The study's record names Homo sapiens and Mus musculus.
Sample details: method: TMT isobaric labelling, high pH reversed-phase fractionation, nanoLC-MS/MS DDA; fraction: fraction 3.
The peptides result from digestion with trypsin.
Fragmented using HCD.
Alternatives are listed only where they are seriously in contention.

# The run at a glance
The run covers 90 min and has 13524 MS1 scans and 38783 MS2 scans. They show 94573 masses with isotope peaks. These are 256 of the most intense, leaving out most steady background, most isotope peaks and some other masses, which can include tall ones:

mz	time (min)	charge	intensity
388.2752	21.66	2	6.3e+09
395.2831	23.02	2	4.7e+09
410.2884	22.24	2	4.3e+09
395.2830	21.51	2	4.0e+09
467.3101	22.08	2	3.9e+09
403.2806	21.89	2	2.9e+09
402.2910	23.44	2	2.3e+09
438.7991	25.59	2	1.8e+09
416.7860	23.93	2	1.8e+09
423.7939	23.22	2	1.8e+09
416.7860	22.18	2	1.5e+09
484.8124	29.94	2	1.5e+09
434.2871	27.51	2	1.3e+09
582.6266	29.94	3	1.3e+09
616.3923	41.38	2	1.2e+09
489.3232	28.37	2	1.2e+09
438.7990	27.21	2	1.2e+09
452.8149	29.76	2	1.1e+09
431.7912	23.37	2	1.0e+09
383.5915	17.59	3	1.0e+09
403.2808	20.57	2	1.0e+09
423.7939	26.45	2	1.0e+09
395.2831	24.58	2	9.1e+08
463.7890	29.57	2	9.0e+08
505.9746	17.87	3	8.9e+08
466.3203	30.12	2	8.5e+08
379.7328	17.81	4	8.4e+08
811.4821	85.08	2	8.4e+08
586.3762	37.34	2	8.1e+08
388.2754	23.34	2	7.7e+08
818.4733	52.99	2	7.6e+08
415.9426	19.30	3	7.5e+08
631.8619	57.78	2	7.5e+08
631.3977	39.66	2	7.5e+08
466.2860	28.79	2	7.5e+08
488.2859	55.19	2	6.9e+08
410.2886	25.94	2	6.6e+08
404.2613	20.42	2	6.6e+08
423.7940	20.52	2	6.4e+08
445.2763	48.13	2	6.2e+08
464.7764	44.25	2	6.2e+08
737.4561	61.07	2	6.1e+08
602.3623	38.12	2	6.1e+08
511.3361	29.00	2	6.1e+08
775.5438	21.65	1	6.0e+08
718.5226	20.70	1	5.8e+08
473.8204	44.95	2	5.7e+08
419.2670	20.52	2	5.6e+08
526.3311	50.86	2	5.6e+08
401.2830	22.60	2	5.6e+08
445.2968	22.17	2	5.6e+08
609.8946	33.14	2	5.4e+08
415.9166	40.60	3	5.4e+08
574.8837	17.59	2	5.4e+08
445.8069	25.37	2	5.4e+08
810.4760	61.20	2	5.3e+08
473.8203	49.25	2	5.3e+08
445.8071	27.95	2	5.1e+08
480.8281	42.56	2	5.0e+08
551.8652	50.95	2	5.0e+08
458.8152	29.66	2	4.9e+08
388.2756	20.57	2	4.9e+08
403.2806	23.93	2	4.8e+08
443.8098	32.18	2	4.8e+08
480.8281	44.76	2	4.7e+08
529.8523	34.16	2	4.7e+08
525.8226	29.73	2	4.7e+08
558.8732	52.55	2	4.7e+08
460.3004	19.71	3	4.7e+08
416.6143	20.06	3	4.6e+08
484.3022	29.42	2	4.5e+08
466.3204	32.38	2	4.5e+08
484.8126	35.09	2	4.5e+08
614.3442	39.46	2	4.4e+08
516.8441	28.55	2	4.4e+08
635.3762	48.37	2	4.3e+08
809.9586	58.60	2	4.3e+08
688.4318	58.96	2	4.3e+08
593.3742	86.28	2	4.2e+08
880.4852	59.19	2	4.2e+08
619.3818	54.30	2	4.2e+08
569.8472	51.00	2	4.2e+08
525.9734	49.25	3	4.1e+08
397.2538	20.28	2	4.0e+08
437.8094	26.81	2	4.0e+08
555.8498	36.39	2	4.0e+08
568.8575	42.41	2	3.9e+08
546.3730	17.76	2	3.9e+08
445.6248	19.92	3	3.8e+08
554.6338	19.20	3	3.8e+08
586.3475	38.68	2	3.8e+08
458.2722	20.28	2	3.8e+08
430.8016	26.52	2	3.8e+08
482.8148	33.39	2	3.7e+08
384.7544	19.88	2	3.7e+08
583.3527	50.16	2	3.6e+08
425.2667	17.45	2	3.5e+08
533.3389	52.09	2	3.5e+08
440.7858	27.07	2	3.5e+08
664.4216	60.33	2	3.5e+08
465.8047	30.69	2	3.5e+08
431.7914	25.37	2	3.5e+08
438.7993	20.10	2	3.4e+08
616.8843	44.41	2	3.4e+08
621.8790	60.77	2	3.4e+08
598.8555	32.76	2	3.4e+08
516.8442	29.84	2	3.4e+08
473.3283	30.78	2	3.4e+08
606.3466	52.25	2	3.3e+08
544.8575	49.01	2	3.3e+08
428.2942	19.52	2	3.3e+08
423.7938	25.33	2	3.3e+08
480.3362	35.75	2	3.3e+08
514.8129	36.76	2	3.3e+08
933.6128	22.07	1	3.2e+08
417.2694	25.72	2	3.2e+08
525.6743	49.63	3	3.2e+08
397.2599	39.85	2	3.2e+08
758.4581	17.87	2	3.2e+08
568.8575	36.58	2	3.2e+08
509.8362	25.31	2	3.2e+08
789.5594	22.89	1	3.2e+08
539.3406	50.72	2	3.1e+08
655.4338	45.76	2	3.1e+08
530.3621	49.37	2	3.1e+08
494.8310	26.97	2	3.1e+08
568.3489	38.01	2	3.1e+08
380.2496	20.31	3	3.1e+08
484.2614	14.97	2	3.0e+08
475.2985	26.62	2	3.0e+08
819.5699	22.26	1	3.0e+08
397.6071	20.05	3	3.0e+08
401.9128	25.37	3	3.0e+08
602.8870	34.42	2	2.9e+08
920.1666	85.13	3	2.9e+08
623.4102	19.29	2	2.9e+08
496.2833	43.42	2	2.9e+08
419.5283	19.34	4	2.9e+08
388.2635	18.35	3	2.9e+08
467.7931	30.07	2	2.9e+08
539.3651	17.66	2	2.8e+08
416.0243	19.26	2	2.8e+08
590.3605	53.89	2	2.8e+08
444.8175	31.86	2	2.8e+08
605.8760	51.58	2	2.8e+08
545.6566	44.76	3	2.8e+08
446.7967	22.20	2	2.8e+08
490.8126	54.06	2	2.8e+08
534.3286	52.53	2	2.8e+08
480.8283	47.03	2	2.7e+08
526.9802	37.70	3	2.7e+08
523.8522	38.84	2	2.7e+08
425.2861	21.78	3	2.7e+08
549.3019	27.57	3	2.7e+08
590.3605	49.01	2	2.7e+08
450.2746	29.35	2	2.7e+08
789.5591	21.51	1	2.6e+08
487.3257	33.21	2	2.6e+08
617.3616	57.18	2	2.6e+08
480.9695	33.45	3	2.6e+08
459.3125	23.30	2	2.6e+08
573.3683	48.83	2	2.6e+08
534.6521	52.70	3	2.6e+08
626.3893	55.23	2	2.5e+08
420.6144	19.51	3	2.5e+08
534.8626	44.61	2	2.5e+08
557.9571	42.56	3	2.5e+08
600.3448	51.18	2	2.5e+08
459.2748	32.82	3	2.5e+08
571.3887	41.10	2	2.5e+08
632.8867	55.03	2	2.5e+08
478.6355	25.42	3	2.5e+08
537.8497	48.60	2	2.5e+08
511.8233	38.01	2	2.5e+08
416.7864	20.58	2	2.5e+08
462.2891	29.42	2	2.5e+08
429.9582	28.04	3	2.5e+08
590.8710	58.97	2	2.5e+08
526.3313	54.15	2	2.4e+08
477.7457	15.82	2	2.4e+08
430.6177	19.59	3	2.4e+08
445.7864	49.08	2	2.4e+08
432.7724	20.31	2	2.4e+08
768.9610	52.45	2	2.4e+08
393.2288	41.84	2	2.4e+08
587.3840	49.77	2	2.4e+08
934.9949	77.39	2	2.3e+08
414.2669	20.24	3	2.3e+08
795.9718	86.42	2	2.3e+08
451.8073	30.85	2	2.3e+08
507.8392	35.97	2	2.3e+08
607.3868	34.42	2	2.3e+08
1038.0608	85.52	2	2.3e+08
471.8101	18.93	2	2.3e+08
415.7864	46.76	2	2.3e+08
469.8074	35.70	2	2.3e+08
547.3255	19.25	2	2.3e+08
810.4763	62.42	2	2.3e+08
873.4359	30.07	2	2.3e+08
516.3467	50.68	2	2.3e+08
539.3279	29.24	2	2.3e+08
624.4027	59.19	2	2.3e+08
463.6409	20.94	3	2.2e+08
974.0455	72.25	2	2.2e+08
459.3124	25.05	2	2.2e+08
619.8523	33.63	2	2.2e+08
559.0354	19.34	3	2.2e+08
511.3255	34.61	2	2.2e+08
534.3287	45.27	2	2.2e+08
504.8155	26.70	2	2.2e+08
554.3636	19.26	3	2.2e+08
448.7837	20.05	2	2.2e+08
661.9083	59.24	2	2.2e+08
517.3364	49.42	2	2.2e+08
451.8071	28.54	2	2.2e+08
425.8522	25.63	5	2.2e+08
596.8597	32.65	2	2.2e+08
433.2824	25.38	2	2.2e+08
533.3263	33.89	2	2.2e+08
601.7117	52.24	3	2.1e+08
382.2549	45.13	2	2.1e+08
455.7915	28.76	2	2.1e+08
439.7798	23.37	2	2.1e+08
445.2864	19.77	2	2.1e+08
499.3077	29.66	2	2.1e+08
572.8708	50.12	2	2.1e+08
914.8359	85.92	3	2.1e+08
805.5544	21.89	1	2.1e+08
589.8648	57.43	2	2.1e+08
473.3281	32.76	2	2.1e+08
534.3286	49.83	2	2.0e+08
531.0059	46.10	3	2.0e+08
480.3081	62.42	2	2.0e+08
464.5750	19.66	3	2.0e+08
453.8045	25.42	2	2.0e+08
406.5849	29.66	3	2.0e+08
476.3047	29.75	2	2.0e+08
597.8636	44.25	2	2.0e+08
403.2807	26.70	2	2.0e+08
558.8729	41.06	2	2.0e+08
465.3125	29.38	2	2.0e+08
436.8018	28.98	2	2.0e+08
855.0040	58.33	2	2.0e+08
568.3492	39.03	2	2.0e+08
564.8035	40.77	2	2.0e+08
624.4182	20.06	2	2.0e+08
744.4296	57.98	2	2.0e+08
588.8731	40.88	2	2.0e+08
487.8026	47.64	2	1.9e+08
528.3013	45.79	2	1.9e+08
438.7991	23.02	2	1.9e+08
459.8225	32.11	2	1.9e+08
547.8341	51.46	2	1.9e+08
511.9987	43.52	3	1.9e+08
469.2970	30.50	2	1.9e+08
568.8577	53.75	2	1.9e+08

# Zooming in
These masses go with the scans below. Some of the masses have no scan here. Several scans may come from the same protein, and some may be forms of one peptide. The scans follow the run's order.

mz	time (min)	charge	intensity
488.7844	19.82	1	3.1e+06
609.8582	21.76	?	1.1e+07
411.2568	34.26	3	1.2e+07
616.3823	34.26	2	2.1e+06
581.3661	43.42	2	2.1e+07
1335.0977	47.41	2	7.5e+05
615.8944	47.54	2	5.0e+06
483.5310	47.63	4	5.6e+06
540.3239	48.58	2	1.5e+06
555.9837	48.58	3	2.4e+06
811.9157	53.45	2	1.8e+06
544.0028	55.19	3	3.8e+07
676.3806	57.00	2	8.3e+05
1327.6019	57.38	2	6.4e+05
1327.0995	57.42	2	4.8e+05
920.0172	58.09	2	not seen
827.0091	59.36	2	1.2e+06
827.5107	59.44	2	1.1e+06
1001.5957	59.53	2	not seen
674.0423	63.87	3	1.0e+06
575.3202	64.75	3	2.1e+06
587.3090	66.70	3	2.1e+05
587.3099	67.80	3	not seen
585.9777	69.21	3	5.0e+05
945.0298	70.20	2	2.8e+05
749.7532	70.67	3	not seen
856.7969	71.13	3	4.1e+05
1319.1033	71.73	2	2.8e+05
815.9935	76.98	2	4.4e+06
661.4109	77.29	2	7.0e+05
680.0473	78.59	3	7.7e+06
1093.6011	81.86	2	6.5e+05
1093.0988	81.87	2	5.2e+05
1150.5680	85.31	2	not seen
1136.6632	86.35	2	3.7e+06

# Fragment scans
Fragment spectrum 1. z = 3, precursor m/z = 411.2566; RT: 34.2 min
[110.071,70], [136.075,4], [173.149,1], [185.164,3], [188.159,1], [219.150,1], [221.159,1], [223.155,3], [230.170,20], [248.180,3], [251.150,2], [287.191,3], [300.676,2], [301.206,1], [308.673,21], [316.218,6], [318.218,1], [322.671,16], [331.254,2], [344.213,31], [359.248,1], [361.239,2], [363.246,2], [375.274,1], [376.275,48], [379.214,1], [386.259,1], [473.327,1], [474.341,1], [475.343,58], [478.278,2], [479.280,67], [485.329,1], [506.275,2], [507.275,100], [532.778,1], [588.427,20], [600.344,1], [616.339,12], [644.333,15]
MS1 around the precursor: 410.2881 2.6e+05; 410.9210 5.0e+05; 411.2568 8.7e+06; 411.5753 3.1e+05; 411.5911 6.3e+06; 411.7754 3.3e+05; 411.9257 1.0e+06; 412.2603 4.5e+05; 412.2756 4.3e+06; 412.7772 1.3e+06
Assignment: [+229.1629]-GGYHLVK[+229.1629]
Reliability: almost certain, 99%
Interpreted peaks: 507.28 b3+ | 110.07 immonium H | 479.28 a3+ | 475.34 y2+ | 376.28 y1+ | 344.21 b2+ | 230.17 whole tag | 588.43 y3+ | 322.67 b4++ | 644.33 b4+ | 616.34 a4+ | 316.22 a2+ | 136.08 immonium Y | 223.16 int(HL-CO) | 287.19 b1+ | 251.15 int(HL) | 363.25 y4++ | 359.25 y1-NH3+ | 379.21 b5++

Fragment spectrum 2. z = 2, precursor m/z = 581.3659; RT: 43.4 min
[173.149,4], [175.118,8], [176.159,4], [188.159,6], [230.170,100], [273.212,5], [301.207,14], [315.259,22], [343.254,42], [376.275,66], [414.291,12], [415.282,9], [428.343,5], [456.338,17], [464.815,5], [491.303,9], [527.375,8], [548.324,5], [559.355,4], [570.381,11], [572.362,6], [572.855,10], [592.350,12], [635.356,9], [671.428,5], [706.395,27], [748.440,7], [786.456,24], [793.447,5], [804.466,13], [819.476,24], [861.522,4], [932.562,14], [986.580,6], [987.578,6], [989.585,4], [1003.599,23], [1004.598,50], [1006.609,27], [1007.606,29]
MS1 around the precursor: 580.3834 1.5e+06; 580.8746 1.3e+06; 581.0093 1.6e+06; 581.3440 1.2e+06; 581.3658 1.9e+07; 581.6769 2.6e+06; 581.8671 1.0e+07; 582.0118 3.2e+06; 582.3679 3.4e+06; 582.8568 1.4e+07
Assignment: [+229.1629]-ILASGDK[+229.1629]
Reliability: almost certain, 99%
Interpreted peaks: 230.17 whole tag | 376.28 y1+ | 343.25 b1+ | 706.40 y5+ | 786.46 b6+ | 819.48 y6+ | 315.26 a1+ | 456.34 b2+ | 572.86 p-NH3++ | 635.36 y4+ | 491.30 y2+ | 527.38 b3+ | 572.36 p-H2O++ | 671.43 b5+ | 428.34 a2+ | 548.32 y3+

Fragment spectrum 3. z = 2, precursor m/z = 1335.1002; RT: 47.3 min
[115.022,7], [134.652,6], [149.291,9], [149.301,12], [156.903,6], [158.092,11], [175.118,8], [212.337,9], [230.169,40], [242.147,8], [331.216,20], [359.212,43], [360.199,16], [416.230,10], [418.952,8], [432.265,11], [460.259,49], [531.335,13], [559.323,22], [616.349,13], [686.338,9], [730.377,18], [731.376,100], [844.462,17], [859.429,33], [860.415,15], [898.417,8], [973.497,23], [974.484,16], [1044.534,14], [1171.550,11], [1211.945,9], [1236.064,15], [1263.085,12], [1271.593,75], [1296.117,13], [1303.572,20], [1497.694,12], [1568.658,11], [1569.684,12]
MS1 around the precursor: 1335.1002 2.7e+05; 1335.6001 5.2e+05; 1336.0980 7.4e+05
Assignment: [+229.1629]-ETVGDLEAM[+15.9949]NEM[+15.9949]NDELQENAR
Reliability: almost certain, 99%
Interpreted peaks: 731.38 b5+ | 460.26 b2+ | 359.21 b1+ | 230.17 whole tag | 859.43 y7+ | 973.50 b7+ | 559.32 b3+ | 331.22 a1+ | 730.38 y6+ | 844.46 b6+ | 360.20 y3+ | 1044.53 b8+ | 531.34 a3+ | 616.35 b4+ | 432.27 a2+ | 158.09 y1-NH3+ | 242.15 int(LQ) | 175.12 y1+

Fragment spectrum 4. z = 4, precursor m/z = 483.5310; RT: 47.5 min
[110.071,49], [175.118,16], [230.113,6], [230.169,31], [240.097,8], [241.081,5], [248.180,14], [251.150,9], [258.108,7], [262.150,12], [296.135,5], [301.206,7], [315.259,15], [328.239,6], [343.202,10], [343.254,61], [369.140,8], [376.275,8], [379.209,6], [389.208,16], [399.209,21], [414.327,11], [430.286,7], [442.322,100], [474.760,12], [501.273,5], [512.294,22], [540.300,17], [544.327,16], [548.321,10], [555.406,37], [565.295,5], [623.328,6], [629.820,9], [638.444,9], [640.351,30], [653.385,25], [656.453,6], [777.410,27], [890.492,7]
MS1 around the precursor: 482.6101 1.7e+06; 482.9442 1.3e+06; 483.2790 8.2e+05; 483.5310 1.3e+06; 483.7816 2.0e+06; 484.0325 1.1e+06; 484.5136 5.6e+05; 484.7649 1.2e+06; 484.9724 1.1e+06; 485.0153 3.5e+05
Assignment: [+229.1629]-LVLTQEQLHQLHSR
Reliability: almost certain, 99%
Interpreted peaks: 442.32 b2+ | 343.25 b1+ | 110.07 immonium H | 555.41 b3+ | 230.17 whole tag | 640.35 y5+ | 777.41 y6+ | 512.29 y4+ | 399.21 y3+ | 389.21 y6++ | 175.12 y1+ | 315.26 a1+ | 262.15 y2+ | 414.33 a2+ | 629.82 y10-NH3++ | 638.44 b4-H2O+ | 251.15 int(LH) | 240.10 int(QE-H2O) | 258.11 int(QE) | 890.49 y7+ | 230.11 int(TQ) | 656.45 b4+ | 379.21 int(QLH) | 623.33 y5-NH3+ | 565.30 y9-H2O++

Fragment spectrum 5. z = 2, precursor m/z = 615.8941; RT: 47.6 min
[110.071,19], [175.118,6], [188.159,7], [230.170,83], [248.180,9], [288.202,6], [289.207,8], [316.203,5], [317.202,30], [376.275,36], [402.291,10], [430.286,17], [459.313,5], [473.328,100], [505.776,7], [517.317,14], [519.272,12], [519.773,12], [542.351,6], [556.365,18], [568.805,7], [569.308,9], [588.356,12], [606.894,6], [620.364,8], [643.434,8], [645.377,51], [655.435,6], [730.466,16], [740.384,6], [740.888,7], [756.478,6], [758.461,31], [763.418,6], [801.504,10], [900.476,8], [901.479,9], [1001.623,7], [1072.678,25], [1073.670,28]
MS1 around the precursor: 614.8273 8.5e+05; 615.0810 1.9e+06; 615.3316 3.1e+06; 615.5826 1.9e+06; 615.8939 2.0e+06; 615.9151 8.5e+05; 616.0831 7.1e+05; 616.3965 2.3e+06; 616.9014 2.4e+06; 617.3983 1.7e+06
Assignment: [+229.1629]-SISAGIPK[+229.1629]
Reliability: almost certain, 99%
Interpreted peaks: 473.33 y2+ | 230.17 whole tag | 645.38 b5+ | 376.28 y1+ | 758.46 b6+ | 317.20 b1+ | 430.29 b2+ | 730.47 a6+ | 517.32 b3+ | 588.36 b4+ | 801.50 y6+ | 402.29 a2+ | 289.21 a1+ | 643.43 y4+ | 606.89 p-H2O++

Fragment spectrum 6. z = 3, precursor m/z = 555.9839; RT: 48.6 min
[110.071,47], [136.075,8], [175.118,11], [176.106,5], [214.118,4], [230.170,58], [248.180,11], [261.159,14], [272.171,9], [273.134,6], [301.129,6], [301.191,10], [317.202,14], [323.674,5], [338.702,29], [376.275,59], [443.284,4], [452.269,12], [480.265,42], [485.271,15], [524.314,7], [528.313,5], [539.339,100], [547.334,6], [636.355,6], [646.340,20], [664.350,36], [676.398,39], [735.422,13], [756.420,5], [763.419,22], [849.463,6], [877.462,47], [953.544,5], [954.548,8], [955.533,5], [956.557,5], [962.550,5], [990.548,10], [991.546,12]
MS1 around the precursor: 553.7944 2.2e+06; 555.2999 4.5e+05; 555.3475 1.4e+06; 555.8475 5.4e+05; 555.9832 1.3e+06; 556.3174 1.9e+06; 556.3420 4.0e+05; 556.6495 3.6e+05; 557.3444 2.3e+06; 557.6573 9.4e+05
Assignment: [+229.1629]-SYPSVNIHYK[+229.1629]
Reliability: almost certain, 99%
Interpreted peaks: 539.34 y2+ | 376.28 y1+ | 230.17 whole tag | 877.46 b6+ | 110.07 immonium H | 480.27 b2+ | 676.40 y3+ | 664.35 b4+ | 338.70 y3++ | 763.42 b5+ | 646.34 b4-H2O+ | 317.20 b1+ | 735.42 a5+ | 991.55 b7+ isotope | 452.27 y5++ | 990.55 b7+ | 136.08 immonium Y | 636.36 a4+ | 273.13 int(HY-CO) | 849.46 a6+ | 301.13 int(HY) | 962.55 a7+ | 214.12 int(VN)

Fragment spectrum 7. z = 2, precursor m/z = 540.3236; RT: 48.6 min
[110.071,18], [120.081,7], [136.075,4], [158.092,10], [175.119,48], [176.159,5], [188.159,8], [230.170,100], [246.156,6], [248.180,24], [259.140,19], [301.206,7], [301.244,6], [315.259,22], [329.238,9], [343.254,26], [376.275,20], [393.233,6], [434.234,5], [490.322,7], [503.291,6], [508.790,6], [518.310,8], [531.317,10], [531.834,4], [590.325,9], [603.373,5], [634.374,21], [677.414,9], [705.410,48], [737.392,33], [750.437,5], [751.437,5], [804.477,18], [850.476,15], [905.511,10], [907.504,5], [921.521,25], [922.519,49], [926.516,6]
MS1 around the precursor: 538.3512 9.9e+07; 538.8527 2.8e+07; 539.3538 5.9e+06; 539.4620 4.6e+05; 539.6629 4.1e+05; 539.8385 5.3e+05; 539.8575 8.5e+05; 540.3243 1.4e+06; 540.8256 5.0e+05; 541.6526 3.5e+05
Assignment: [+229.1629]-IFSGAVTR
Reliability: almost certain, 99%
Interpreted peaks: 230.17 whole tag | 705.41 b5+ | 175.12 y1+ | 737.39 y7+ | 343.25 b1+ | 315.26 a1+ | 634.37 b4+ | 259.14 y2-NH3+ | 804.48 b6+ | 531.32 p-H2O++ | 158.09 y1-NH3+ | 677.41 a5+ | 590.33 y6+ | 490.32 b2+ | 120.08 immonium F | 503.29 y5+

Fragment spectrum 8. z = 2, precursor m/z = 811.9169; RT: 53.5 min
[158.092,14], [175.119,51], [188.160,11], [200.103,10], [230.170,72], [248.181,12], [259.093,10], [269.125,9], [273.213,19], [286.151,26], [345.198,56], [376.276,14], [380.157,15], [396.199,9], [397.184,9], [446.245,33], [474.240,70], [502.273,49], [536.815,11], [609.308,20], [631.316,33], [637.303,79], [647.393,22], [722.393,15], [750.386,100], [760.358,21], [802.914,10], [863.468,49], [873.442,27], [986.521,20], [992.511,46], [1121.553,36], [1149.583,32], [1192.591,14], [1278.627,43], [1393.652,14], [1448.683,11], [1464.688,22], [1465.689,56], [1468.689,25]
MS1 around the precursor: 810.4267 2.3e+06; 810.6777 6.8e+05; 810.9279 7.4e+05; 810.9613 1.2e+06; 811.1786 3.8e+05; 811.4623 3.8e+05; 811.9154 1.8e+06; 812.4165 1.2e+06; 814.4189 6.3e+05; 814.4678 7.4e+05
Assignment: [+229.1629]-DEYLLEEAQQR
Reliability: almost certain, 99%
Interpreted peaks: 750.39 b4+ | 637.30 b3+ | 230.17 whole tag | 474.24 b2+ | 345.20 b1+ | 175.12 y1+ | 502.27 y4+ | 863.47 b5+ | 992.51 b6+ | 1278.63 y10+ | 1121.55 b7+ | 446.25 a2+ | 631.32 y5+ | 1149.58 y9+ | 873.44 y7+ | 286.15 y2-NH3+ | 760.36 y6+ | 986.52 y8+ | 609.31 a3+ | 722.39 a4+ | 158.09 y1-NH3+ | 1192.59 b8+ | 802.91 p-H2O++ | 259.09 int(EE) | 200.10 int(AQ)

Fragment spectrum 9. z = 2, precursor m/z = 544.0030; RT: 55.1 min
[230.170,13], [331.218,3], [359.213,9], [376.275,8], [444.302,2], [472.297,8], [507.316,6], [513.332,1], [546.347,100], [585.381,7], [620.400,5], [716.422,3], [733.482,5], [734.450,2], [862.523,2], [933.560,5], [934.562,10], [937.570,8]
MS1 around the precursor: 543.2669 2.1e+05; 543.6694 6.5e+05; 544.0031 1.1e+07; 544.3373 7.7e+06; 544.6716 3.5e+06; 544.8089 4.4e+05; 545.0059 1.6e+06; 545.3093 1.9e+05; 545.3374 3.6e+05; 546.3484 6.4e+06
Assignment: no peptide assigned

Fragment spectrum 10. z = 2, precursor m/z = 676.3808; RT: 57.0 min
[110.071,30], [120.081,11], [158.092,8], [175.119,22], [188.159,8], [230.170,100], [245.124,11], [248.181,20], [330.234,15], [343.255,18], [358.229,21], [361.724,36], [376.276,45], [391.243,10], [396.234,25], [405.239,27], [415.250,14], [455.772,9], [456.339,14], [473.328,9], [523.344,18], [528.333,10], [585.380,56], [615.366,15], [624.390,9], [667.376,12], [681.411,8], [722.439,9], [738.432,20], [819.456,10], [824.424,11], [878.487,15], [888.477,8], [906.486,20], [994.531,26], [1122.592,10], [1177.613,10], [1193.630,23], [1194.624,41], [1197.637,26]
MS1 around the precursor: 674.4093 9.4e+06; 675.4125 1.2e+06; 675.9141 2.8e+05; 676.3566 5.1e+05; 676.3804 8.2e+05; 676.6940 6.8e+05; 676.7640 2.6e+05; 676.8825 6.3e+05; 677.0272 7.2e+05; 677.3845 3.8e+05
Assignment: [+229.1629]-QGLSFGSLASR
Reliability: almost certain, 99%
Interpreted peaks: 230.17 whole tag | 994.53 y10+ | 175.12 y1+ | 358.23 b1+ | 906.49 b7+ | 330.23 a1+ | 878.49 a7+ | 615.37 b4+ | 415.25 b2+ | 667.38 p-H2O++ | 245.12 y2-NH3+ | 824.42 y8+ | 120.08 immonium F | 528.33 b3+ | 819.46 b6+ | 888.48 b7-H2O+ | 158.09 y1-NH3+

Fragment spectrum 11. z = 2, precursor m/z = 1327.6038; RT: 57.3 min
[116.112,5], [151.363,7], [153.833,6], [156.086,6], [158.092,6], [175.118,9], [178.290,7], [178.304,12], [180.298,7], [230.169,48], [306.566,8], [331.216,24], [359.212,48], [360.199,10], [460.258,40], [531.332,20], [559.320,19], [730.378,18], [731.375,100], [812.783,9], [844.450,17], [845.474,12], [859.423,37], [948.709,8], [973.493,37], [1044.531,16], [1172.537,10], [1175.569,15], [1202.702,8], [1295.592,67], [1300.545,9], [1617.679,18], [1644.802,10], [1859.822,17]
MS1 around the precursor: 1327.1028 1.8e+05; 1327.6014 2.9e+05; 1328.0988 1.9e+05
Assignment: [+229.1629]-ETVGDLEAMNEM[+15.9949]NDELQENAR via the M+1 peak
Reliability: highly likely, 95%
Also possible: [+229.1629]-ETVGDLEAM[+15.9949]NEMNDELQENAR via the M+1 peak (less likely, 5%)
Interpreted peaks (top candidate): 731.38 b5+ | 230.17 whole tag | 359.21 b1+ | 460.26 b2+ | 859.42 y7+ | 973.49 b7+ | 331.22 a1+ | 531.33 a3+ | 559.32 b3+ | 730.38 y6+ | 844.45 b6+ | 1044.53 b8+ | 1175.57 b9+ | 360.20 y3+ | 175.12 y1+ | 158.09 y1-NH3+

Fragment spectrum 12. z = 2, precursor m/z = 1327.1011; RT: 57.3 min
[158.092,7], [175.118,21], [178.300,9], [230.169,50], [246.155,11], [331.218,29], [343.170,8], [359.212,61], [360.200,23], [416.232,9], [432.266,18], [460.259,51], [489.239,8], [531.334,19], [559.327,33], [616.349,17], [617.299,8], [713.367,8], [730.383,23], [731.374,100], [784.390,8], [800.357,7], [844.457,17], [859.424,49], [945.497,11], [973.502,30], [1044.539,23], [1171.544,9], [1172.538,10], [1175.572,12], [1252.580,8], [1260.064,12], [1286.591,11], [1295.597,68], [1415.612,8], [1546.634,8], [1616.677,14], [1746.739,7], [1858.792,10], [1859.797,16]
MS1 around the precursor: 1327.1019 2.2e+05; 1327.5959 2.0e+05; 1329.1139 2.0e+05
Compared with scan 3, this peptide measures about 16.00 Da lighter. The peaks in common include scan 3's b5+, b6+, b7+, b8+, y1+, y3+, y6+ and y7+.
Assignment: [+229.1629]-ETVGDLEAMNEM[+15.9949]NDELQENAR
Reliability: highly likely, 85%
Also possible: [+229.1629]-ETVGDLEAM[+15.9949]NEMNDELQENAR (less likely, 15%)
Interpreted peaks (top candidate): 731.37 b5+ | 359.21 b1+ | 460.26 b2+ | 230.17 whole tag | 859.42 y7+ | 559.33 b3+ | 973.50 b7+ | 331.22 a1+ | 360.20 y3+ | 1044.54 b8+ | 730.38 y6+ | 175.12 y1+ | 531.33 a3+ | 432.27 a2+ | 616.35 b4+ | 844.46 b6+ | 1175.57 b9+ | 246.16 y2+ | 713.37 b5-H2O+ | 617.30 y5+ | 343.17 y3-NH3+ | 489.24 y4+ | 158.09 y1-NH3+

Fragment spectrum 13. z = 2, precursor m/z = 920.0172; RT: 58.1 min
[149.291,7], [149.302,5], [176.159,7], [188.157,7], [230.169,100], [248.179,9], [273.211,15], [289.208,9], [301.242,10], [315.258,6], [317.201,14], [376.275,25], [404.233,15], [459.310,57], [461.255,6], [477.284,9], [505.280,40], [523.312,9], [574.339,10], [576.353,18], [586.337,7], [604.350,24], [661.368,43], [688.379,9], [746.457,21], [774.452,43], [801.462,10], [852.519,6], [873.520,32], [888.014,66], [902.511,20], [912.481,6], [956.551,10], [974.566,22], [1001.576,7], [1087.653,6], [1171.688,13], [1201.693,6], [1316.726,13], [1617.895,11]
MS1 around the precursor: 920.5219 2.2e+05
Assignment: [+229.1629]-SSTVGLVTLNDM[+15.9949]K[+229.1629]
Reliability: almost certain, 99%
Interpreted peaks: 230.17 whole tag | 888.01 p-CH4SO++ | 459.31 y2-CH4SO+ | 661.37 b5+ | 774.45 b6+ | 505.28 b3+ | 873.52 b7+ | 376.28 y1+ | 604.35 b4+ | 974.57 b8+ | 746.46 a6+ | 902.51 y6-CH4SO+ | 576.35 a4+ | 404.23 b2+ | 317.20 b1+ | 1171.69 y9-CH4SO+ | 1316.73 b11+ | 574.34 y3-CH4SO+ | 801.46 y5-CH4SO+ | 956.55 b8-H2O+ | 523.31 y2+ | 289.21 a1+ | 688.38 y4-CH4SO+ | 477.28 a3+ | 586.34 b4-H2O+ | 1001.58 y7-CH4SO+ | 1201.69 b10+ | 1087.65 b9+

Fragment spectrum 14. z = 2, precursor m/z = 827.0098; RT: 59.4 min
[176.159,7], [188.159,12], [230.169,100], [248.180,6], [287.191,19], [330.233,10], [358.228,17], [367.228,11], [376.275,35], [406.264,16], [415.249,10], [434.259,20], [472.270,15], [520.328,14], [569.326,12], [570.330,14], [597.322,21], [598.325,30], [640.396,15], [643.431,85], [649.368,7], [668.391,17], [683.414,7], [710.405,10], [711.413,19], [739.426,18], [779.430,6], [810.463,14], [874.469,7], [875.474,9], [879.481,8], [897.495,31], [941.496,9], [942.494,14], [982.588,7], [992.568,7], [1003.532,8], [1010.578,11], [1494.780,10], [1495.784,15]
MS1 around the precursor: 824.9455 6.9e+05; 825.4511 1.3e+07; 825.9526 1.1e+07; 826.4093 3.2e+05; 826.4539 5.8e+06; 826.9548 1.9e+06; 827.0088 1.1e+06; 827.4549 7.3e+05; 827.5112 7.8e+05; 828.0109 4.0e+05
Assignment: [+229.1629]-QGGPVAASIPGIK[+229.1629]
Reliability: almost certain, 99%
Interpreted peaks: 230.17 whole tag | 643.43 y4+ | 376.28 y1+ | 897.50 b8+ | 739.43 b6+ | 668.39 b5+ | 358.23 b1+ | 472.27 b3+ | 640.40 a5+ | 810.46 b7+ | 569.33 b4+ | 1010.58 b9+ | 415.25 b2+ | 330.23 a1+ | 879.48 b8-H2O+ | 992.57 b9-H2O+ | 982.59 a9+
Likely also present: [+229.1629]-GFYIYQEGSK[+229.1629] (2+), giving 434.26 b2+ | 520.33 y3+ | 597.32 b3+ | 649.37 y4+ | 710.41 b4+

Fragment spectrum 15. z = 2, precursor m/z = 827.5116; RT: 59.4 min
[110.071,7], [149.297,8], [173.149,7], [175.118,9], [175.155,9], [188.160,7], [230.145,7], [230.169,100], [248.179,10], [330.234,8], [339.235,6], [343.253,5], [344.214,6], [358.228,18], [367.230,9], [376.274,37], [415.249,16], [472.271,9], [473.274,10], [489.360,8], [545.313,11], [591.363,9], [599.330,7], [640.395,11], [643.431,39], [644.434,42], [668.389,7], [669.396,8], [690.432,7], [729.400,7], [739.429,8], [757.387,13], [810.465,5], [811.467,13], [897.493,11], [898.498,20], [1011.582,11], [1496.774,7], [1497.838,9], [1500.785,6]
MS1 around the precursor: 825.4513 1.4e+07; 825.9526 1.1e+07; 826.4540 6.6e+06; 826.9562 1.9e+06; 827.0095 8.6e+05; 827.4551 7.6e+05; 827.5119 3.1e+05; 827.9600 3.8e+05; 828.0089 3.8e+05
Assignment: [+229.1629]-QGGPVAASIPGIK[+229.1629] via the M+1 peak
Reliability: almost certain, 99%
Interpreted peaks: 230.17 whole tag | 644.43 y4+ isotope | 643.43 y4+ | 376.27 y1+ | 898.50 b8+ isotope | 358.23 b1+ | 415.25 b2+ | 811.47 b7+ isotope | 640.40 a5+ | 897.49 b8+ | 472.27 b3+ | 330.23 a1+ | 669.40 b5+ isotope | 489.36 y2+ | 739.43 b6+ | 668.39 b5+ | 810.47 b7+

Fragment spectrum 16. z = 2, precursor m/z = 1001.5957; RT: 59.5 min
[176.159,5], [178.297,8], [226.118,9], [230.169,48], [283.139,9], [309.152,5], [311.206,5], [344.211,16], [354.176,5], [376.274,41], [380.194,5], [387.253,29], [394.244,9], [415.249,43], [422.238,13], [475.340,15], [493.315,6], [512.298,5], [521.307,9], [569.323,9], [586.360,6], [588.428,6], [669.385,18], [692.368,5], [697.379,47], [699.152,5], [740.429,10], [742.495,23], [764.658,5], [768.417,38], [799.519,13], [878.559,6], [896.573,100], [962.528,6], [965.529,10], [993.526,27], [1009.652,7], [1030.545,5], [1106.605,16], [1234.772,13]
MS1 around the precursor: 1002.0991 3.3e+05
Assignment: [+229.1629]-GGAPGQAPGALPGPGLVK[+229.1629]
Reliability: almost certain, 99%
Interpreted peaks: 896.57 y7+ | 230.17 whole tag | 697.38 b6+ | 415.25 b3+ | 376.27 y1+ | 768.42 b7+ | 387.25 a3+ | 993.53 b10+ | 742.50 y5+ | 669.39 a6+ | 1106.61 b11+ | 344.21 b2+ | 475.34 y2+ | 422.24 int(PGPGL) | 1234.77 y11+ | 799.52 y6+ | 965.53 a10+ | 226.12 int(GAP) | 283.14 int(PGQ) | 521.31 int(PGPGLV) | 569.32 b5+ | 1009.65 y8+ | 588.43 y3+ | 309.15 int(PGPG) | 354.18 int(APGQ) | 512.30 b4+

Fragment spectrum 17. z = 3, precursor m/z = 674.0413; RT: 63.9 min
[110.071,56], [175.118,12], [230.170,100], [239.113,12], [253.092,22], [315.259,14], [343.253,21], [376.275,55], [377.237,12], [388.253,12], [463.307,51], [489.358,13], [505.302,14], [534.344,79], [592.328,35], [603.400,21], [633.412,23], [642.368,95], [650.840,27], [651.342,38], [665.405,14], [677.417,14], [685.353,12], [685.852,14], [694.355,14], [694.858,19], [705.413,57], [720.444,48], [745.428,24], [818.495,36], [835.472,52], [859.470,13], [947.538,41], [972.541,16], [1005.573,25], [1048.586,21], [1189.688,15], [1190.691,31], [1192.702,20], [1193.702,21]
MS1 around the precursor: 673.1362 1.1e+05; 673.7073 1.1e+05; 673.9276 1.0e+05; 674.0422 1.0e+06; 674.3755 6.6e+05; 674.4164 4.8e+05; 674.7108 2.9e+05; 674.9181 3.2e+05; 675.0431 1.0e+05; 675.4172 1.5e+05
Assignment: [+229.1629]-FQSLLETHDSVASK[+229.1629]
Reliability: almost certain, 99%
Interpreted peaks: 230.17 whole tag | 534.34 y3+ | 705.41 b4+ | 110.07 immonium H | 376.28 y1+ | 835.47 y6+ | 463.31 y2+ | 720.44 y5+ | 947.54 b6+ | 651.34 b9++ isotope | 818.50 b5+ | 592.33 b3+ | 650.84 b9++ | 633.41 y4+ | 253.09 int(HD) | 1048.59 b7+ | 694.86 b10++ isotope | 505.30 b2+ | 685.85 b10-H2O++ isotope | 694.36 b10++ | 677.42 a4+ | 685.35 b10-H2O++ | 239.11 int(TH) | 377.24 b1+

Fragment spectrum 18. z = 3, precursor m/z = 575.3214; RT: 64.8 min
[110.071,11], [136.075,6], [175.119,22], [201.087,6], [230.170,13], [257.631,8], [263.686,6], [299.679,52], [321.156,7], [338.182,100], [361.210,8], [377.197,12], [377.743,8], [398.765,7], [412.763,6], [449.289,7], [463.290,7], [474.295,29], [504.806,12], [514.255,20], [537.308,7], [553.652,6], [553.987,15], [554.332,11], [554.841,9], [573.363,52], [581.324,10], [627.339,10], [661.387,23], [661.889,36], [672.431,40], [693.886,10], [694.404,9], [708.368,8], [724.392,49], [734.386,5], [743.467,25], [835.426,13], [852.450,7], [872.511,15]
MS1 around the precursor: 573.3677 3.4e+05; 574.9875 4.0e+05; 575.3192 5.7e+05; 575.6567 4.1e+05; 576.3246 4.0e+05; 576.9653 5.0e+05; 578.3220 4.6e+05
Assignment: [+229.1629]-MLVVAEQPLHAMR
Reliability: almost certain, 99%
Interpreted peaks: 573.36 b3+ | 724.39 y6+ | 672.43 b4+ | 474.30 b2+ | 743.47 b5+ | 175.12 y1+ | 514.26 y4+ | 872.51 b6+ | 835.43 y7-NH3+ | 230.17 whole tag | 377.20 y3+ | 110.07 immonium H | 627.34 y5+ | 361.21 b1+ | 257.63 y4++ | 852.45 y7+ | 201.09 int(AE)

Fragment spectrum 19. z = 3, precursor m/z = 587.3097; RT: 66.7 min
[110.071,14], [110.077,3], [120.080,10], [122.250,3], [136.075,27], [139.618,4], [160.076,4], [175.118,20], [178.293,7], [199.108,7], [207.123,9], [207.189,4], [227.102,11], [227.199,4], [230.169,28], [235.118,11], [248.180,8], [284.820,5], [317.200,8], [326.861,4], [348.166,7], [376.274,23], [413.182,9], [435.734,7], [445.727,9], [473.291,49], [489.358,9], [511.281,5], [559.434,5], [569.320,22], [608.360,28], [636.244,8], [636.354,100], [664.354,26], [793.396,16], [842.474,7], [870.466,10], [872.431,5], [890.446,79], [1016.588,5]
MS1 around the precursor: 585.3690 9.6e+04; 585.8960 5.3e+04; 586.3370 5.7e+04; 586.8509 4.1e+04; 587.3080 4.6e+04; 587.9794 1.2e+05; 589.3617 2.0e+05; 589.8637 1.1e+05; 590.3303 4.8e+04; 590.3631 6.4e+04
Assignment: [+229.1629]-SVGYPHPEWIW[+3.9949]R
Reliability: highly likely, 85%
Interpreted peaks: 636.35 b4+ | 890.45 y6+ | 473.29 b3+ | 230.17 whole tag | 608.36 a4+ | 136.08 immonium Y | 664.35 y4+ | 175.12 y1+ | 793.40 y5+ | 110.07 immonium H | 235.12 int(PH) | 227.10 int(PE) | 870.47 b6+ | 207.12 int(PH-CO) | 445.73 y6++ | 413.18 int(PEW) | 317.20 b1+ | 199.11 int(PE-CO) | 348.17 y2-NH3+ | 435.73 b6++ | 872.43 y6-H2O+

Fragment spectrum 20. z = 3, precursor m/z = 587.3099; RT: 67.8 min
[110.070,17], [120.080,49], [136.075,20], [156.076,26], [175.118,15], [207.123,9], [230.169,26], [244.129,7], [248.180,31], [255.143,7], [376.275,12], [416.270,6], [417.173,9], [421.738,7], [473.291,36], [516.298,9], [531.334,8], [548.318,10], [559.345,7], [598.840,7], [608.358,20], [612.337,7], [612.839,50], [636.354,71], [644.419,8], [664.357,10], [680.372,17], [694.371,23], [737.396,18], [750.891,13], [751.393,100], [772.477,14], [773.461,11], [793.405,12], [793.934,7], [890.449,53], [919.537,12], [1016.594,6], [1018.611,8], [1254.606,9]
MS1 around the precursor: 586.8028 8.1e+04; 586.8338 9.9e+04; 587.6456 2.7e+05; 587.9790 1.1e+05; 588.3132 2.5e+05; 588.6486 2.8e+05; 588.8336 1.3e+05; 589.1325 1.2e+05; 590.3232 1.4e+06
Assignment: [+229.1629]-SVGYPHPEW[+3.9949]IWR
Reliability: about even, 45%
Also possible: [+229.1629]-SVGYPHPEWIW[+3.9949]R (about even, 45%)
Interpreted peaks (top candidate): 636.35 b4+ | 890.45 y6+ | 473.29 b3+ | 230.17 whole tag | 608.36 a4+ | 136.08 immonium Y | 110.07 immonium H | 175.12 y1+ | 793.41 y5+ | 664.36 y4+ | 417.17 int(PEW[+3.9949]) | 416.27 b2+

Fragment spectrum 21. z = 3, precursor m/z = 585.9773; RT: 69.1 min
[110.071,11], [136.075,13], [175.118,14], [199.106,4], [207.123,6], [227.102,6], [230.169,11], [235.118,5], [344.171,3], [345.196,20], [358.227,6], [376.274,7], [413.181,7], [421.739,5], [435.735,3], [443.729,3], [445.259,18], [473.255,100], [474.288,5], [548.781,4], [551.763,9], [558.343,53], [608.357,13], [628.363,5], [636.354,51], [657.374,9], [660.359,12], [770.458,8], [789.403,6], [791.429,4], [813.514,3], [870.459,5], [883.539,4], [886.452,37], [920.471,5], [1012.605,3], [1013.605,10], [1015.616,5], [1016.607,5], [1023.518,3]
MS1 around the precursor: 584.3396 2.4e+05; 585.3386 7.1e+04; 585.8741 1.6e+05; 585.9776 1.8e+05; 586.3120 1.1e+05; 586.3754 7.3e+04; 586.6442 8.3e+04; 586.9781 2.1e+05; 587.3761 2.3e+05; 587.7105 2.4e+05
Compared with scan 19, the neutral mass is about 4.00 Da lighter. Recurring here: scan 19's b4+, b6+, b6++ and y1+. Moved by the same mass, divided by the ion's charge: scan 19's y4+ to 660.36, y5+ to 789.40, y6+ to 886.45, y6++ to 443.73.
Assignment: [+229.1629]-SVGYPHPEWIWR
Reliability: almost certain, 99%
Interpreted peaks: 636.35 b4+ | 886.45 y6+ | 175.12 y1+ | 136.08 immonium Y | 608.36 a4+ | 660.36 y4+ | 110.07 immonium H | 230.17 whole tag | 413.18 int(PEW) | 789.40 y5+ | 870.46 b6+ | 548.78 b8++ | 1023.52 y7+ | 443.73 y6++ | 435.74 b6++ | 344.17 y2-NH3+

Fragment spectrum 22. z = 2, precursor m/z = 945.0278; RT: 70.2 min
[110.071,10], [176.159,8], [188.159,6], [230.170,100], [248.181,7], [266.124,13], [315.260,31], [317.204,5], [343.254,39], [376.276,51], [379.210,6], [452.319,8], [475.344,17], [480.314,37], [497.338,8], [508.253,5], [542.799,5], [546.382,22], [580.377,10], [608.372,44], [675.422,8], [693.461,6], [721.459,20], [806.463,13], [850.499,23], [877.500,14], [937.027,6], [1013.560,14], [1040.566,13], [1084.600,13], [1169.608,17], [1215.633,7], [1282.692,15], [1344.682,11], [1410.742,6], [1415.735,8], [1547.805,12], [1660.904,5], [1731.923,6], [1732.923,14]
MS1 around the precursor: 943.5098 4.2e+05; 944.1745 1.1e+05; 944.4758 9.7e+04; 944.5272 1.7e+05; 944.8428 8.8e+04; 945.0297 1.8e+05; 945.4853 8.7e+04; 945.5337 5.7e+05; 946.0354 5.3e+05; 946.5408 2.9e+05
Assignment: unknown

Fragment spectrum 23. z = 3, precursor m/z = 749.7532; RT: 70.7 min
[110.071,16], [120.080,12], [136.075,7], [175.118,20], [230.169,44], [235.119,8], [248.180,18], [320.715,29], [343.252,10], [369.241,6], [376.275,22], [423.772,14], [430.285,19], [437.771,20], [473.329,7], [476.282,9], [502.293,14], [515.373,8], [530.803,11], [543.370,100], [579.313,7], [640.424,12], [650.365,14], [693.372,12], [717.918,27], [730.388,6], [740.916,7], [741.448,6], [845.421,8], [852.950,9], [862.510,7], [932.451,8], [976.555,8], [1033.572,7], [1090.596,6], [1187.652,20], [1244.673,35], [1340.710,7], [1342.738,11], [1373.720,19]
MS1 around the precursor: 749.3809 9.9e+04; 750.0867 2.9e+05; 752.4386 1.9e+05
Assignment: [+229.1629]-LSLPPHEGPGGNLVAGALYR
Reliability: almost certain, 99%
Interpreted peaks: 543.37 b3+ | 230.17 whole tag | 1244.67 y13+ | 175.12 y1+ | 1187.65 y12+ | 437.77 b6++ | 430.29 b2+ | 1373.72 y14+ | 110.07 immonium H | 650.37 y6+ | 502.29 b7++ | 640.42 b4+ | 693.37 b12++ | 530.80 b8++ | 343.25 b1+ | 852.95 y17++ | 235.12 int(PH) | 976.56 y9+ | 515.37 a3+ | 136.08 immonium Y | 740.92 b13-H2O++ | 1033.57 y10+ | 862.51 y8+ | 1090.60 y11+

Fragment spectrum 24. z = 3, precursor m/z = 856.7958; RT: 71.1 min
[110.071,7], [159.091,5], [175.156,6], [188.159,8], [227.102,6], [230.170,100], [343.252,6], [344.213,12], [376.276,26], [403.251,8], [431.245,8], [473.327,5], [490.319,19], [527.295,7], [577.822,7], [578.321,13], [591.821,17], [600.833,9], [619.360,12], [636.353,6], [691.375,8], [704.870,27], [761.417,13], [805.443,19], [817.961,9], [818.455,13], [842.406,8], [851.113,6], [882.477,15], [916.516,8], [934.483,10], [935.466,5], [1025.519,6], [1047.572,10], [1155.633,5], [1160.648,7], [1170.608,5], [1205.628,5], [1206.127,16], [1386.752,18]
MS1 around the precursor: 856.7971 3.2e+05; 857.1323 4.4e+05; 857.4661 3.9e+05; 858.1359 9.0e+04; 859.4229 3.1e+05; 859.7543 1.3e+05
Assignment: [+229.1629]-NSFC[+57.0215]SK[+229.1629]PEILEWENK[+229.1629]
Reliability: almost certain, 99%
Interpreted peaks: 230.17 whole tag | 704.87 b8++ | 376.28 y1+ | 805.44 y4+ | 490.32 y2+ | 1386.75 y9+ | 591.82 b6++ | 882.48 b11++ | 578.32 b3+ | 818.46 b10++ isotope | 761.42 b9++ | 344.21 b1+ | 619.36 y3+ | 1047.57 y6+ | 934.48 y5+ | 817.96 b10++ | 431.25 b2+ | 403.25 a2+ | 1160.65 y7+ | 636.35 y8-H2O++ | 851.11 p-NH3+++ | 227.10 int(PE) | 159.09 immonium W

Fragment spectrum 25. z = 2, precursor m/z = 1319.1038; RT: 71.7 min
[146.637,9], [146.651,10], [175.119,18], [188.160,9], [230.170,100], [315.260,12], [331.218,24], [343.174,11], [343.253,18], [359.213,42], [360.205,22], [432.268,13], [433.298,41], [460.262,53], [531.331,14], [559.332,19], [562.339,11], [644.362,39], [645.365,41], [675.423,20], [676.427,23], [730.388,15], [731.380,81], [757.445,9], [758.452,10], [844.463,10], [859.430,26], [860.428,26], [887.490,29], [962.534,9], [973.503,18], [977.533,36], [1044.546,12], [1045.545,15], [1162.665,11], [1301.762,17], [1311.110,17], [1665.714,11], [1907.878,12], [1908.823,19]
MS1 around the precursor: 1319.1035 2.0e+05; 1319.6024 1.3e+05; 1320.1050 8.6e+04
Compared with scan 12, the neutral mass is about 15.99 Da lighter. The peaks in common include scan 12's b5+, b6+, b7+, b8+, y1+, y3+, y6+ and y7+.
Assignment: [+229.1629]-ETVGDLEAMNEMNDELQENAR
Reliability: almost certain, 99%
Interpreted peaks: 230.17 whole tag | 731.38 b5+ | 460.26 b2+ | 359.21 b1+ | 860.43 y7+ isotope | 859.43 y7+ | 331.22 a1+ | 360.21 y3+ | 559.33 b3+ | 973.50 b7+ | 175.12 y1+ | 1045.55 b8+ isotope | 730.39 y6+ | 531.33 a3+ | 432.27 a2+ | 1044.55 b8+ | 343.17 y3-NH3+ | 844.46 b6+

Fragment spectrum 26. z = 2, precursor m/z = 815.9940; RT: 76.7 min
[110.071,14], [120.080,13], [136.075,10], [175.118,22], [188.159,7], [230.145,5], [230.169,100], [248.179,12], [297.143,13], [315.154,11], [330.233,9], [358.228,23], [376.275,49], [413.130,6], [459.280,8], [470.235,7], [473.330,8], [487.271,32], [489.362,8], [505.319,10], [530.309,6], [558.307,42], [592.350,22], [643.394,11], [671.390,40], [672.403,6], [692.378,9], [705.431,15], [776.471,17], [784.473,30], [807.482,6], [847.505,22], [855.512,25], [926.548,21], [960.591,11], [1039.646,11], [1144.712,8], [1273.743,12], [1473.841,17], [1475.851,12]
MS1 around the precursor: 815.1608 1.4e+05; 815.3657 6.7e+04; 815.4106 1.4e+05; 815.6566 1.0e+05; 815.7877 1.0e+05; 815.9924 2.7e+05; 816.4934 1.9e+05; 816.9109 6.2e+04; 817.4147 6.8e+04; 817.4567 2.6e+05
Assignment: [+229.1629]-QEALLAAISEK[+229.1629]
Reliability: almost certain, 99%
Interpreted peaks: 230.17 whole tag | 376.28 y1+ | 558.31 b3+ | 671.39 b4+ | 487.27 b2+ | 784.47 b5+ | 855.51 b6+ | 358.23 b1+ | 592.35 y3+ | 847.51 y6+ | 926.55 b7+ | 776.47 y5+ | 705.43 y4+ | 1273.74 y10+ | 960.59 y7+ | 643.39 a4+ | 505.32 y2+ | 330.23 a1+ | 1144.71 y9+ | 459.28 a2+ | 807.48 p-NH3++ | 530.31 a3+

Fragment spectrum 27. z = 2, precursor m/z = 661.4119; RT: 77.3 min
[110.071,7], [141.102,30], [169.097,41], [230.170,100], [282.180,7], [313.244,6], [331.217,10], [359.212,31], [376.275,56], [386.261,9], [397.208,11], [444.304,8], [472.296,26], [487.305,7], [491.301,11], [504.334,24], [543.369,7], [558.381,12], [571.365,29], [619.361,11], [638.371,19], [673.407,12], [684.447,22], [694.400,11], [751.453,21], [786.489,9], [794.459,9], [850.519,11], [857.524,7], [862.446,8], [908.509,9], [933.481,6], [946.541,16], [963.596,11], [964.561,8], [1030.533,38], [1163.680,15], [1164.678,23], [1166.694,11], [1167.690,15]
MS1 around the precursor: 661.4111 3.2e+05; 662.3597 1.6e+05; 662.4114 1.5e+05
Assignment: [+229.1629]-ELVLFDK[+229.1629]
Reliability: highly likely, 85%
Also possible: [+229.1629]-EIVLFDK[+229.1629] (less likely, 10%)
Interpreted peaks (top candidate): 230.17 whole tag | 376.28 y1+ | 359.21 b1+ | 571.37 b3+ | 472.30 b2+ | 684.45 b4+ | 751.45 y4+ | 638.37 y3+ | 946.54 b6+ | 491.30 y2+ | 850.52 y5+ | 963.60 y6+ | 331.22 a1+ | 444.30 a2+ | 543.37 a3+

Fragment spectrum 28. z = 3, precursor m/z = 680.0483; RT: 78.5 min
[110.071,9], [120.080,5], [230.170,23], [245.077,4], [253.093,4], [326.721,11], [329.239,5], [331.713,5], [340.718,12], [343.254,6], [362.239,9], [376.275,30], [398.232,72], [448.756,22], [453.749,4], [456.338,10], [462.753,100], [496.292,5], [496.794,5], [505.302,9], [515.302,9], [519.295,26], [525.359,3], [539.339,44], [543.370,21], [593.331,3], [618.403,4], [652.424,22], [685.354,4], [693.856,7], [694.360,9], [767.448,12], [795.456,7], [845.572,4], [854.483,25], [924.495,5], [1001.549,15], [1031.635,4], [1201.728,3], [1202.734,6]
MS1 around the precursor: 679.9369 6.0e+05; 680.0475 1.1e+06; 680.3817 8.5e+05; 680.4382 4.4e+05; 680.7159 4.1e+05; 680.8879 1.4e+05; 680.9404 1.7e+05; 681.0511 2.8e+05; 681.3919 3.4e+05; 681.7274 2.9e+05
Assignment: [+229.1629]-LISHDELFSDIYK[+229.1629]
Reliability: almost certain, 99%
Interpreted peaks: 462.75 b6++ | 398.23 b5++ | 539.34 y2+ | 376.28 y1+ | 519.30 b7++ | 854.48 y5+ | 230.17 whole tag | 652.42 y3+ | 543.37 b3+ | 1001.55 y6+ | 767.45 y4+ | 340.72 b4++ | 456.34 b2+ | 694.36 b10++ isotope | 110.07 immonium H | 693.86 b10++ | 795.46 b5+ | 343.25 b1+ | 924.50 b6+ | 331.71 b4-H2O++ | 120.08 immonium F | 453.75 b6-H2O++ | 253.09 int(HD) | 245.08 int(DE) | 525.36 b3-H2O+

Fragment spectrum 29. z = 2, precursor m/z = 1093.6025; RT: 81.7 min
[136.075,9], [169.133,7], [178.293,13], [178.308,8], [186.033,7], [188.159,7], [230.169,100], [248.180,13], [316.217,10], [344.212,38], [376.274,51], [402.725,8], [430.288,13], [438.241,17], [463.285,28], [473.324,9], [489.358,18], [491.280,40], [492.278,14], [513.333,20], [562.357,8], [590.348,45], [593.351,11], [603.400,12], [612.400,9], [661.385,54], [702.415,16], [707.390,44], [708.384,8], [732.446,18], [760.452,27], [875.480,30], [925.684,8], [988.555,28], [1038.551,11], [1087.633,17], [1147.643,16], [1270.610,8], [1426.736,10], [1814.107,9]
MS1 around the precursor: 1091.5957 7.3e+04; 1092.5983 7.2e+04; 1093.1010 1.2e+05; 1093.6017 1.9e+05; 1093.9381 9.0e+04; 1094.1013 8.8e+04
Assignment: [+229.1629]-NFVAVYDGSSAIENLK[+229.1629] via the M+1 peak
Reliability: almost certain, 98%
Interpreted peaks: 230.17 whole tag | 661.39 b4+ | 376.27 y1+ | 590.35 b3+ | 491.28 b2+ | 344.21 b1+ | 463.29 a2+ | 760.45 b5+ | 489.36 y2+ | 732.45 y4+ | 1147.64 y9+ | 603.40 y3+ | 1038.55 b7+ | 316.22 a1+ | 136.08 immonium Y | 562.36 a3+

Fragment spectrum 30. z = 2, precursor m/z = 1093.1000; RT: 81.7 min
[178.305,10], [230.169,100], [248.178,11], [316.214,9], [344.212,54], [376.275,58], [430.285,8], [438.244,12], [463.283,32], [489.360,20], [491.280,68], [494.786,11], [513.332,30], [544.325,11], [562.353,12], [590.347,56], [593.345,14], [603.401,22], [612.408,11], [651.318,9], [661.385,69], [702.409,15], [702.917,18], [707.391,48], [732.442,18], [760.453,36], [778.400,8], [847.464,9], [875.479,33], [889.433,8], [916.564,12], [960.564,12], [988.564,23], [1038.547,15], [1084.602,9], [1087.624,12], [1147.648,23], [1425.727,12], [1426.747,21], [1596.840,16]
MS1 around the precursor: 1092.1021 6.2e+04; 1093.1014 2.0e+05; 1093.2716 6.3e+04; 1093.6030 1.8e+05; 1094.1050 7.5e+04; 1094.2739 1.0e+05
Assignment: [+229.1629]-NFVAVYDGSSAIENLK[+229.1629]
Reliability: almost certain, 99%
Interpreted peaks: 230.17 whole tag | 661.39 b4+ | 491.28 b2+ | 376.28 y1+ | 590.35 b3+ | 344.21 b1+ | 760.45 b5+ | 463.28 a2+ | 1147.65 y9+ | 603.40 y3+ | 489.36 y2+ | 732.44 y4+ | 1038.55 b7+ | 562.35 a3+ | 1425.73 y11+ | 916.56 y6+ | 316.21 a1+

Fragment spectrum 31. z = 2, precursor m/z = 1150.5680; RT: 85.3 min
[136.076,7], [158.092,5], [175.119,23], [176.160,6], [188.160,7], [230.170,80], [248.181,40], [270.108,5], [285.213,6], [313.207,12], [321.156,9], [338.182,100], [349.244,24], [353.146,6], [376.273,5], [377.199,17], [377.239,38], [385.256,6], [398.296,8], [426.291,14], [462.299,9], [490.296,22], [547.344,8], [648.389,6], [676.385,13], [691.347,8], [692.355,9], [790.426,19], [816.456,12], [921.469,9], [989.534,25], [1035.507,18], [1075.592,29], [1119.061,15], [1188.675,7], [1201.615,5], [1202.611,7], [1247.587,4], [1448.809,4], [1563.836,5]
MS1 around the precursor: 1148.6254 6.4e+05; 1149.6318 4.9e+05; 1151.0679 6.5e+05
Assignment: [+229.1629]-FIGENMNPDGM[+15.9949]VALLDYR
Reliability: almost certain, 99%
Interpreted peaks: 338.18 y2+ | 230.17 whole tag | 377.24 b1+ | 989.53 y9-CH4SO+ | 349.24 a1+ | 175.12 y1+ | 790.43 b5+ | 1035.51 b7+ | 676.39 b4+ | 321.16 y2-NH3+ | 921.47 b6+ | 547.34 b3+ | 1202.61 y11-CH4SO+ isotope | 136.08 immonium Y | 648.39 a4+ | 158.09 y1-NH3+ | 1201.62 y11-CH4SO+ | 270.11 int(PDG) | 1247.59 b9+

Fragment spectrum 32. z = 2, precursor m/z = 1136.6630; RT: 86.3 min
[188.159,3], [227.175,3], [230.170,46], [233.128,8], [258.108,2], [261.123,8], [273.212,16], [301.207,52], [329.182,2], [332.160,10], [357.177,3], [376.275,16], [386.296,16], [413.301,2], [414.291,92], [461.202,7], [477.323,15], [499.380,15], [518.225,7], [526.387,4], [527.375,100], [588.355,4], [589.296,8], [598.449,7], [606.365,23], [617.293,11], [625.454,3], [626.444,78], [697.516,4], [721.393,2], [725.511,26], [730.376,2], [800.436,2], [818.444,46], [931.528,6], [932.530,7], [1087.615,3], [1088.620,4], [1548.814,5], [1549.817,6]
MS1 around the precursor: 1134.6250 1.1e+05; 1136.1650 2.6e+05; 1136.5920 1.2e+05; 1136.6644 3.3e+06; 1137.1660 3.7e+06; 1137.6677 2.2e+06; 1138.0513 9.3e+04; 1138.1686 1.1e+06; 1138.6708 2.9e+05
Assignment: [+229.1629]-ALIVVPYAEGVIPDETK[+229.1629]
Reliability: almost certain, 99%
Interpreted peaks: 527.38 b3+ | 414.29 b2+ | 626.44 b4+ | 301.21 b1+ | 230.17 whole tag | 818.44 y5+ | 725.51 b5+ | 606.37 y3+ | 386.30 a2+ | 376.28 y1+ | 273.21 a1+ | 499.38 a3+ | 477.32 y2+ | 617.29 int(PYAEGV) | 332.16 int(PYA) | 261.12 int(PY) | 233.13 int(PY-CO) | 598.45 a4+ | 461.20 int(PYAE) | 518.23 int(PYAEG) | 932.53 y6+ isotope | 931.53 y6+ | 588.36 y3-H2O+ | 697.52 a5+ | 1088.62 y8+ isotope | 227.18 int(LI) | 1087.62 y8+ | 357.18 int(AEGV) | 800.44 y5-H2O+ | 258.11 int(AEG) | 721.39 y4+

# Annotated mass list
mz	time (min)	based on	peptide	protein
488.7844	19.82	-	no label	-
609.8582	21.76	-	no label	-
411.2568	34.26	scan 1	[+229.1629]-GGYHLVK[+229.1629]	Srpk1
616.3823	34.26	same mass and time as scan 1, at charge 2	[+229.1629]-GGYHLVK[+229.1629]	Srpk1
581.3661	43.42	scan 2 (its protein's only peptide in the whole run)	[+229.1629]-ILASGDK[+229.1629]	Zfp160 (rests on one peptide)
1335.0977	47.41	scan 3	[+229.1629]-ETVGDLEAM[+15.9949]NEM[+15.9949]NDELQENAR	Dctn1
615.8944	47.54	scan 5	[+229.1629]-SISAGIPK[+229.1629]	Ubr5
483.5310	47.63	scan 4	[+229.1629]-LVLTQEQLHQLHSR	Dctn1
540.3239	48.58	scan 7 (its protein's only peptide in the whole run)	[+229.1629]-IFSGAVTR	Ppp2r3d (or a close relative) (rests on one peptide)
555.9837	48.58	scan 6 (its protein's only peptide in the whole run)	[+229.1629]-SYPSVNIHYK[+229.1629]	Mapk8ip3 (rests on one peptide)
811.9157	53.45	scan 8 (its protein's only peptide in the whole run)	[+229.1629]-DEYLLEEAQQR	Shroom2 (rests on one peptide)
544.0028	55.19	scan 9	no label	-
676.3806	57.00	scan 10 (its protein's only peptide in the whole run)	[+229.1629]-QGLSFGSLASR	Timm50 (rests on one peptide)
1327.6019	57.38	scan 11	[+229.1629]-ETVGDLEAMNEM[+15.9949]NDELQENAR via the M+1 peak (site uncertain)	Dctn1
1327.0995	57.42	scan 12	[+229.1629]-ETVGDLEAMNEM[+15.9949]NDELQENAR (site uncertain)	Dctn1
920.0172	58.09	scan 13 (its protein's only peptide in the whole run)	[+229.1629]-SSTVGLVTLNDM[+15.9949]K[+229.1629]	Fam50a (or a close relative) (rests on one peptide)
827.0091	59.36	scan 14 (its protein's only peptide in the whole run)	[+229.1629]-QGGPVAASIPGIK[+229.1629]	R3hcc1 (rests on one peptide)
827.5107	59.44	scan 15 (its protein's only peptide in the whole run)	[+229.1629]-QGGPVAASIPGIK[+229.1629] via the M+1 peak	R3hcc1 (rests on one peptide)
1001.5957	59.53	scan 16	[+229.1629]-GGAPGQAPGALPGPGLVK[+229.1629]	Dctn1
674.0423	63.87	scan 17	[+229.1629]-FQSLLETHDSVASK[+229.1629]	Mpp2
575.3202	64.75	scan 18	[+229.1629]-MLVVAEQPLHAMR	Ubr5
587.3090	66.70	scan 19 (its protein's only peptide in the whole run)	[+229.1629]-SVGYPHPEWIW[+3.9949]R	Nptn (rests on one peptide)
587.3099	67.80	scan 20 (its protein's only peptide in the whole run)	[+229.1629]-SVGYPHPEW[+3.9949]IWR (site uncertain)	Nptn (rests on one peptide)
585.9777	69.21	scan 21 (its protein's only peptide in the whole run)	[+229.1629]-SVGYPHPEWIWR	Nptn (rests on one peptide)
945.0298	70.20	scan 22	no label	-
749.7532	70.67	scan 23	[+229.1629]-LSLPPHEGPGGNLVAGALYR	Dctn1
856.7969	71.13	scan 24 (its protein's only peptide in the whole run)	[+229.1629]-NSFC[+57.0215]SK[+229.1629]PEILEWENK[+229.1629]	Zmym2 (rests on one peptide)
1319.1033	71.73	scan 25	[+229.1629]-ETVGDLEAMNEMNDELQENAR	Dctn1
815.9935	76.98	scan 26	[+229.1629]-QEALLAAISEK[+229.1629]	Erc1 (or a close relative)
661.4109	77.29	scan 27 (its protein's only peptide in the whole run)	[+229.1629]-ELVLFDK[+229.1629]	Dipk1a (or a close relative) (rests on one peptide)
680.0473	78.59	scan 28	[+229.1629]-LISHDELFSDIYK[+229.1629]	Tpt1
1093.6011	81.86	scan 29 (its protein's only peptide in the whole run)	[+229.1629]-NFVAVYDGSSAIENLK[+229.1629] via the M+1 peak	Neto2 (rests on one peptide)
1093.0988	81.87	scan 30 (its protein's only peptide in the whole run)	[+229.1629]-NFVAVYDGSSAIENLK[+229.1629]	Neto2 (rests on one peptide)
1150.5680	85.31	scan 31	[+229.1629]-FIGENMNPDGM[+15.9949]VALLDYR	Tpt1
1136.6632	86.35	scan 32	[+229.1629]-ALIVVPYAEGVIPDETK[+229.1629]	Srsf11

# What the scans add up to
- Scans 3, 4, 11, 12, 16, 23 and 25: 4 peptides of Dynactin subunit 1 (Dctn1, O08788). These scans cover residues 459-479, 1071-1088, 1134-1153 and 1265-1278 of its 1281 residues.
- Scans 5 and 18: 2 peptides of E3 ubiquitin-protein ligase UBR5 (Ubr5, Q80TP3). These scans cover residues 544-551 and 2636-2648 of its 2792 residues.
- Scans 28 and 31: 2 peptides of Translationally-controlled tumor protein (Tpt1, P63028). These scans cover residues 7-19 and 135-152 of its 172 residues.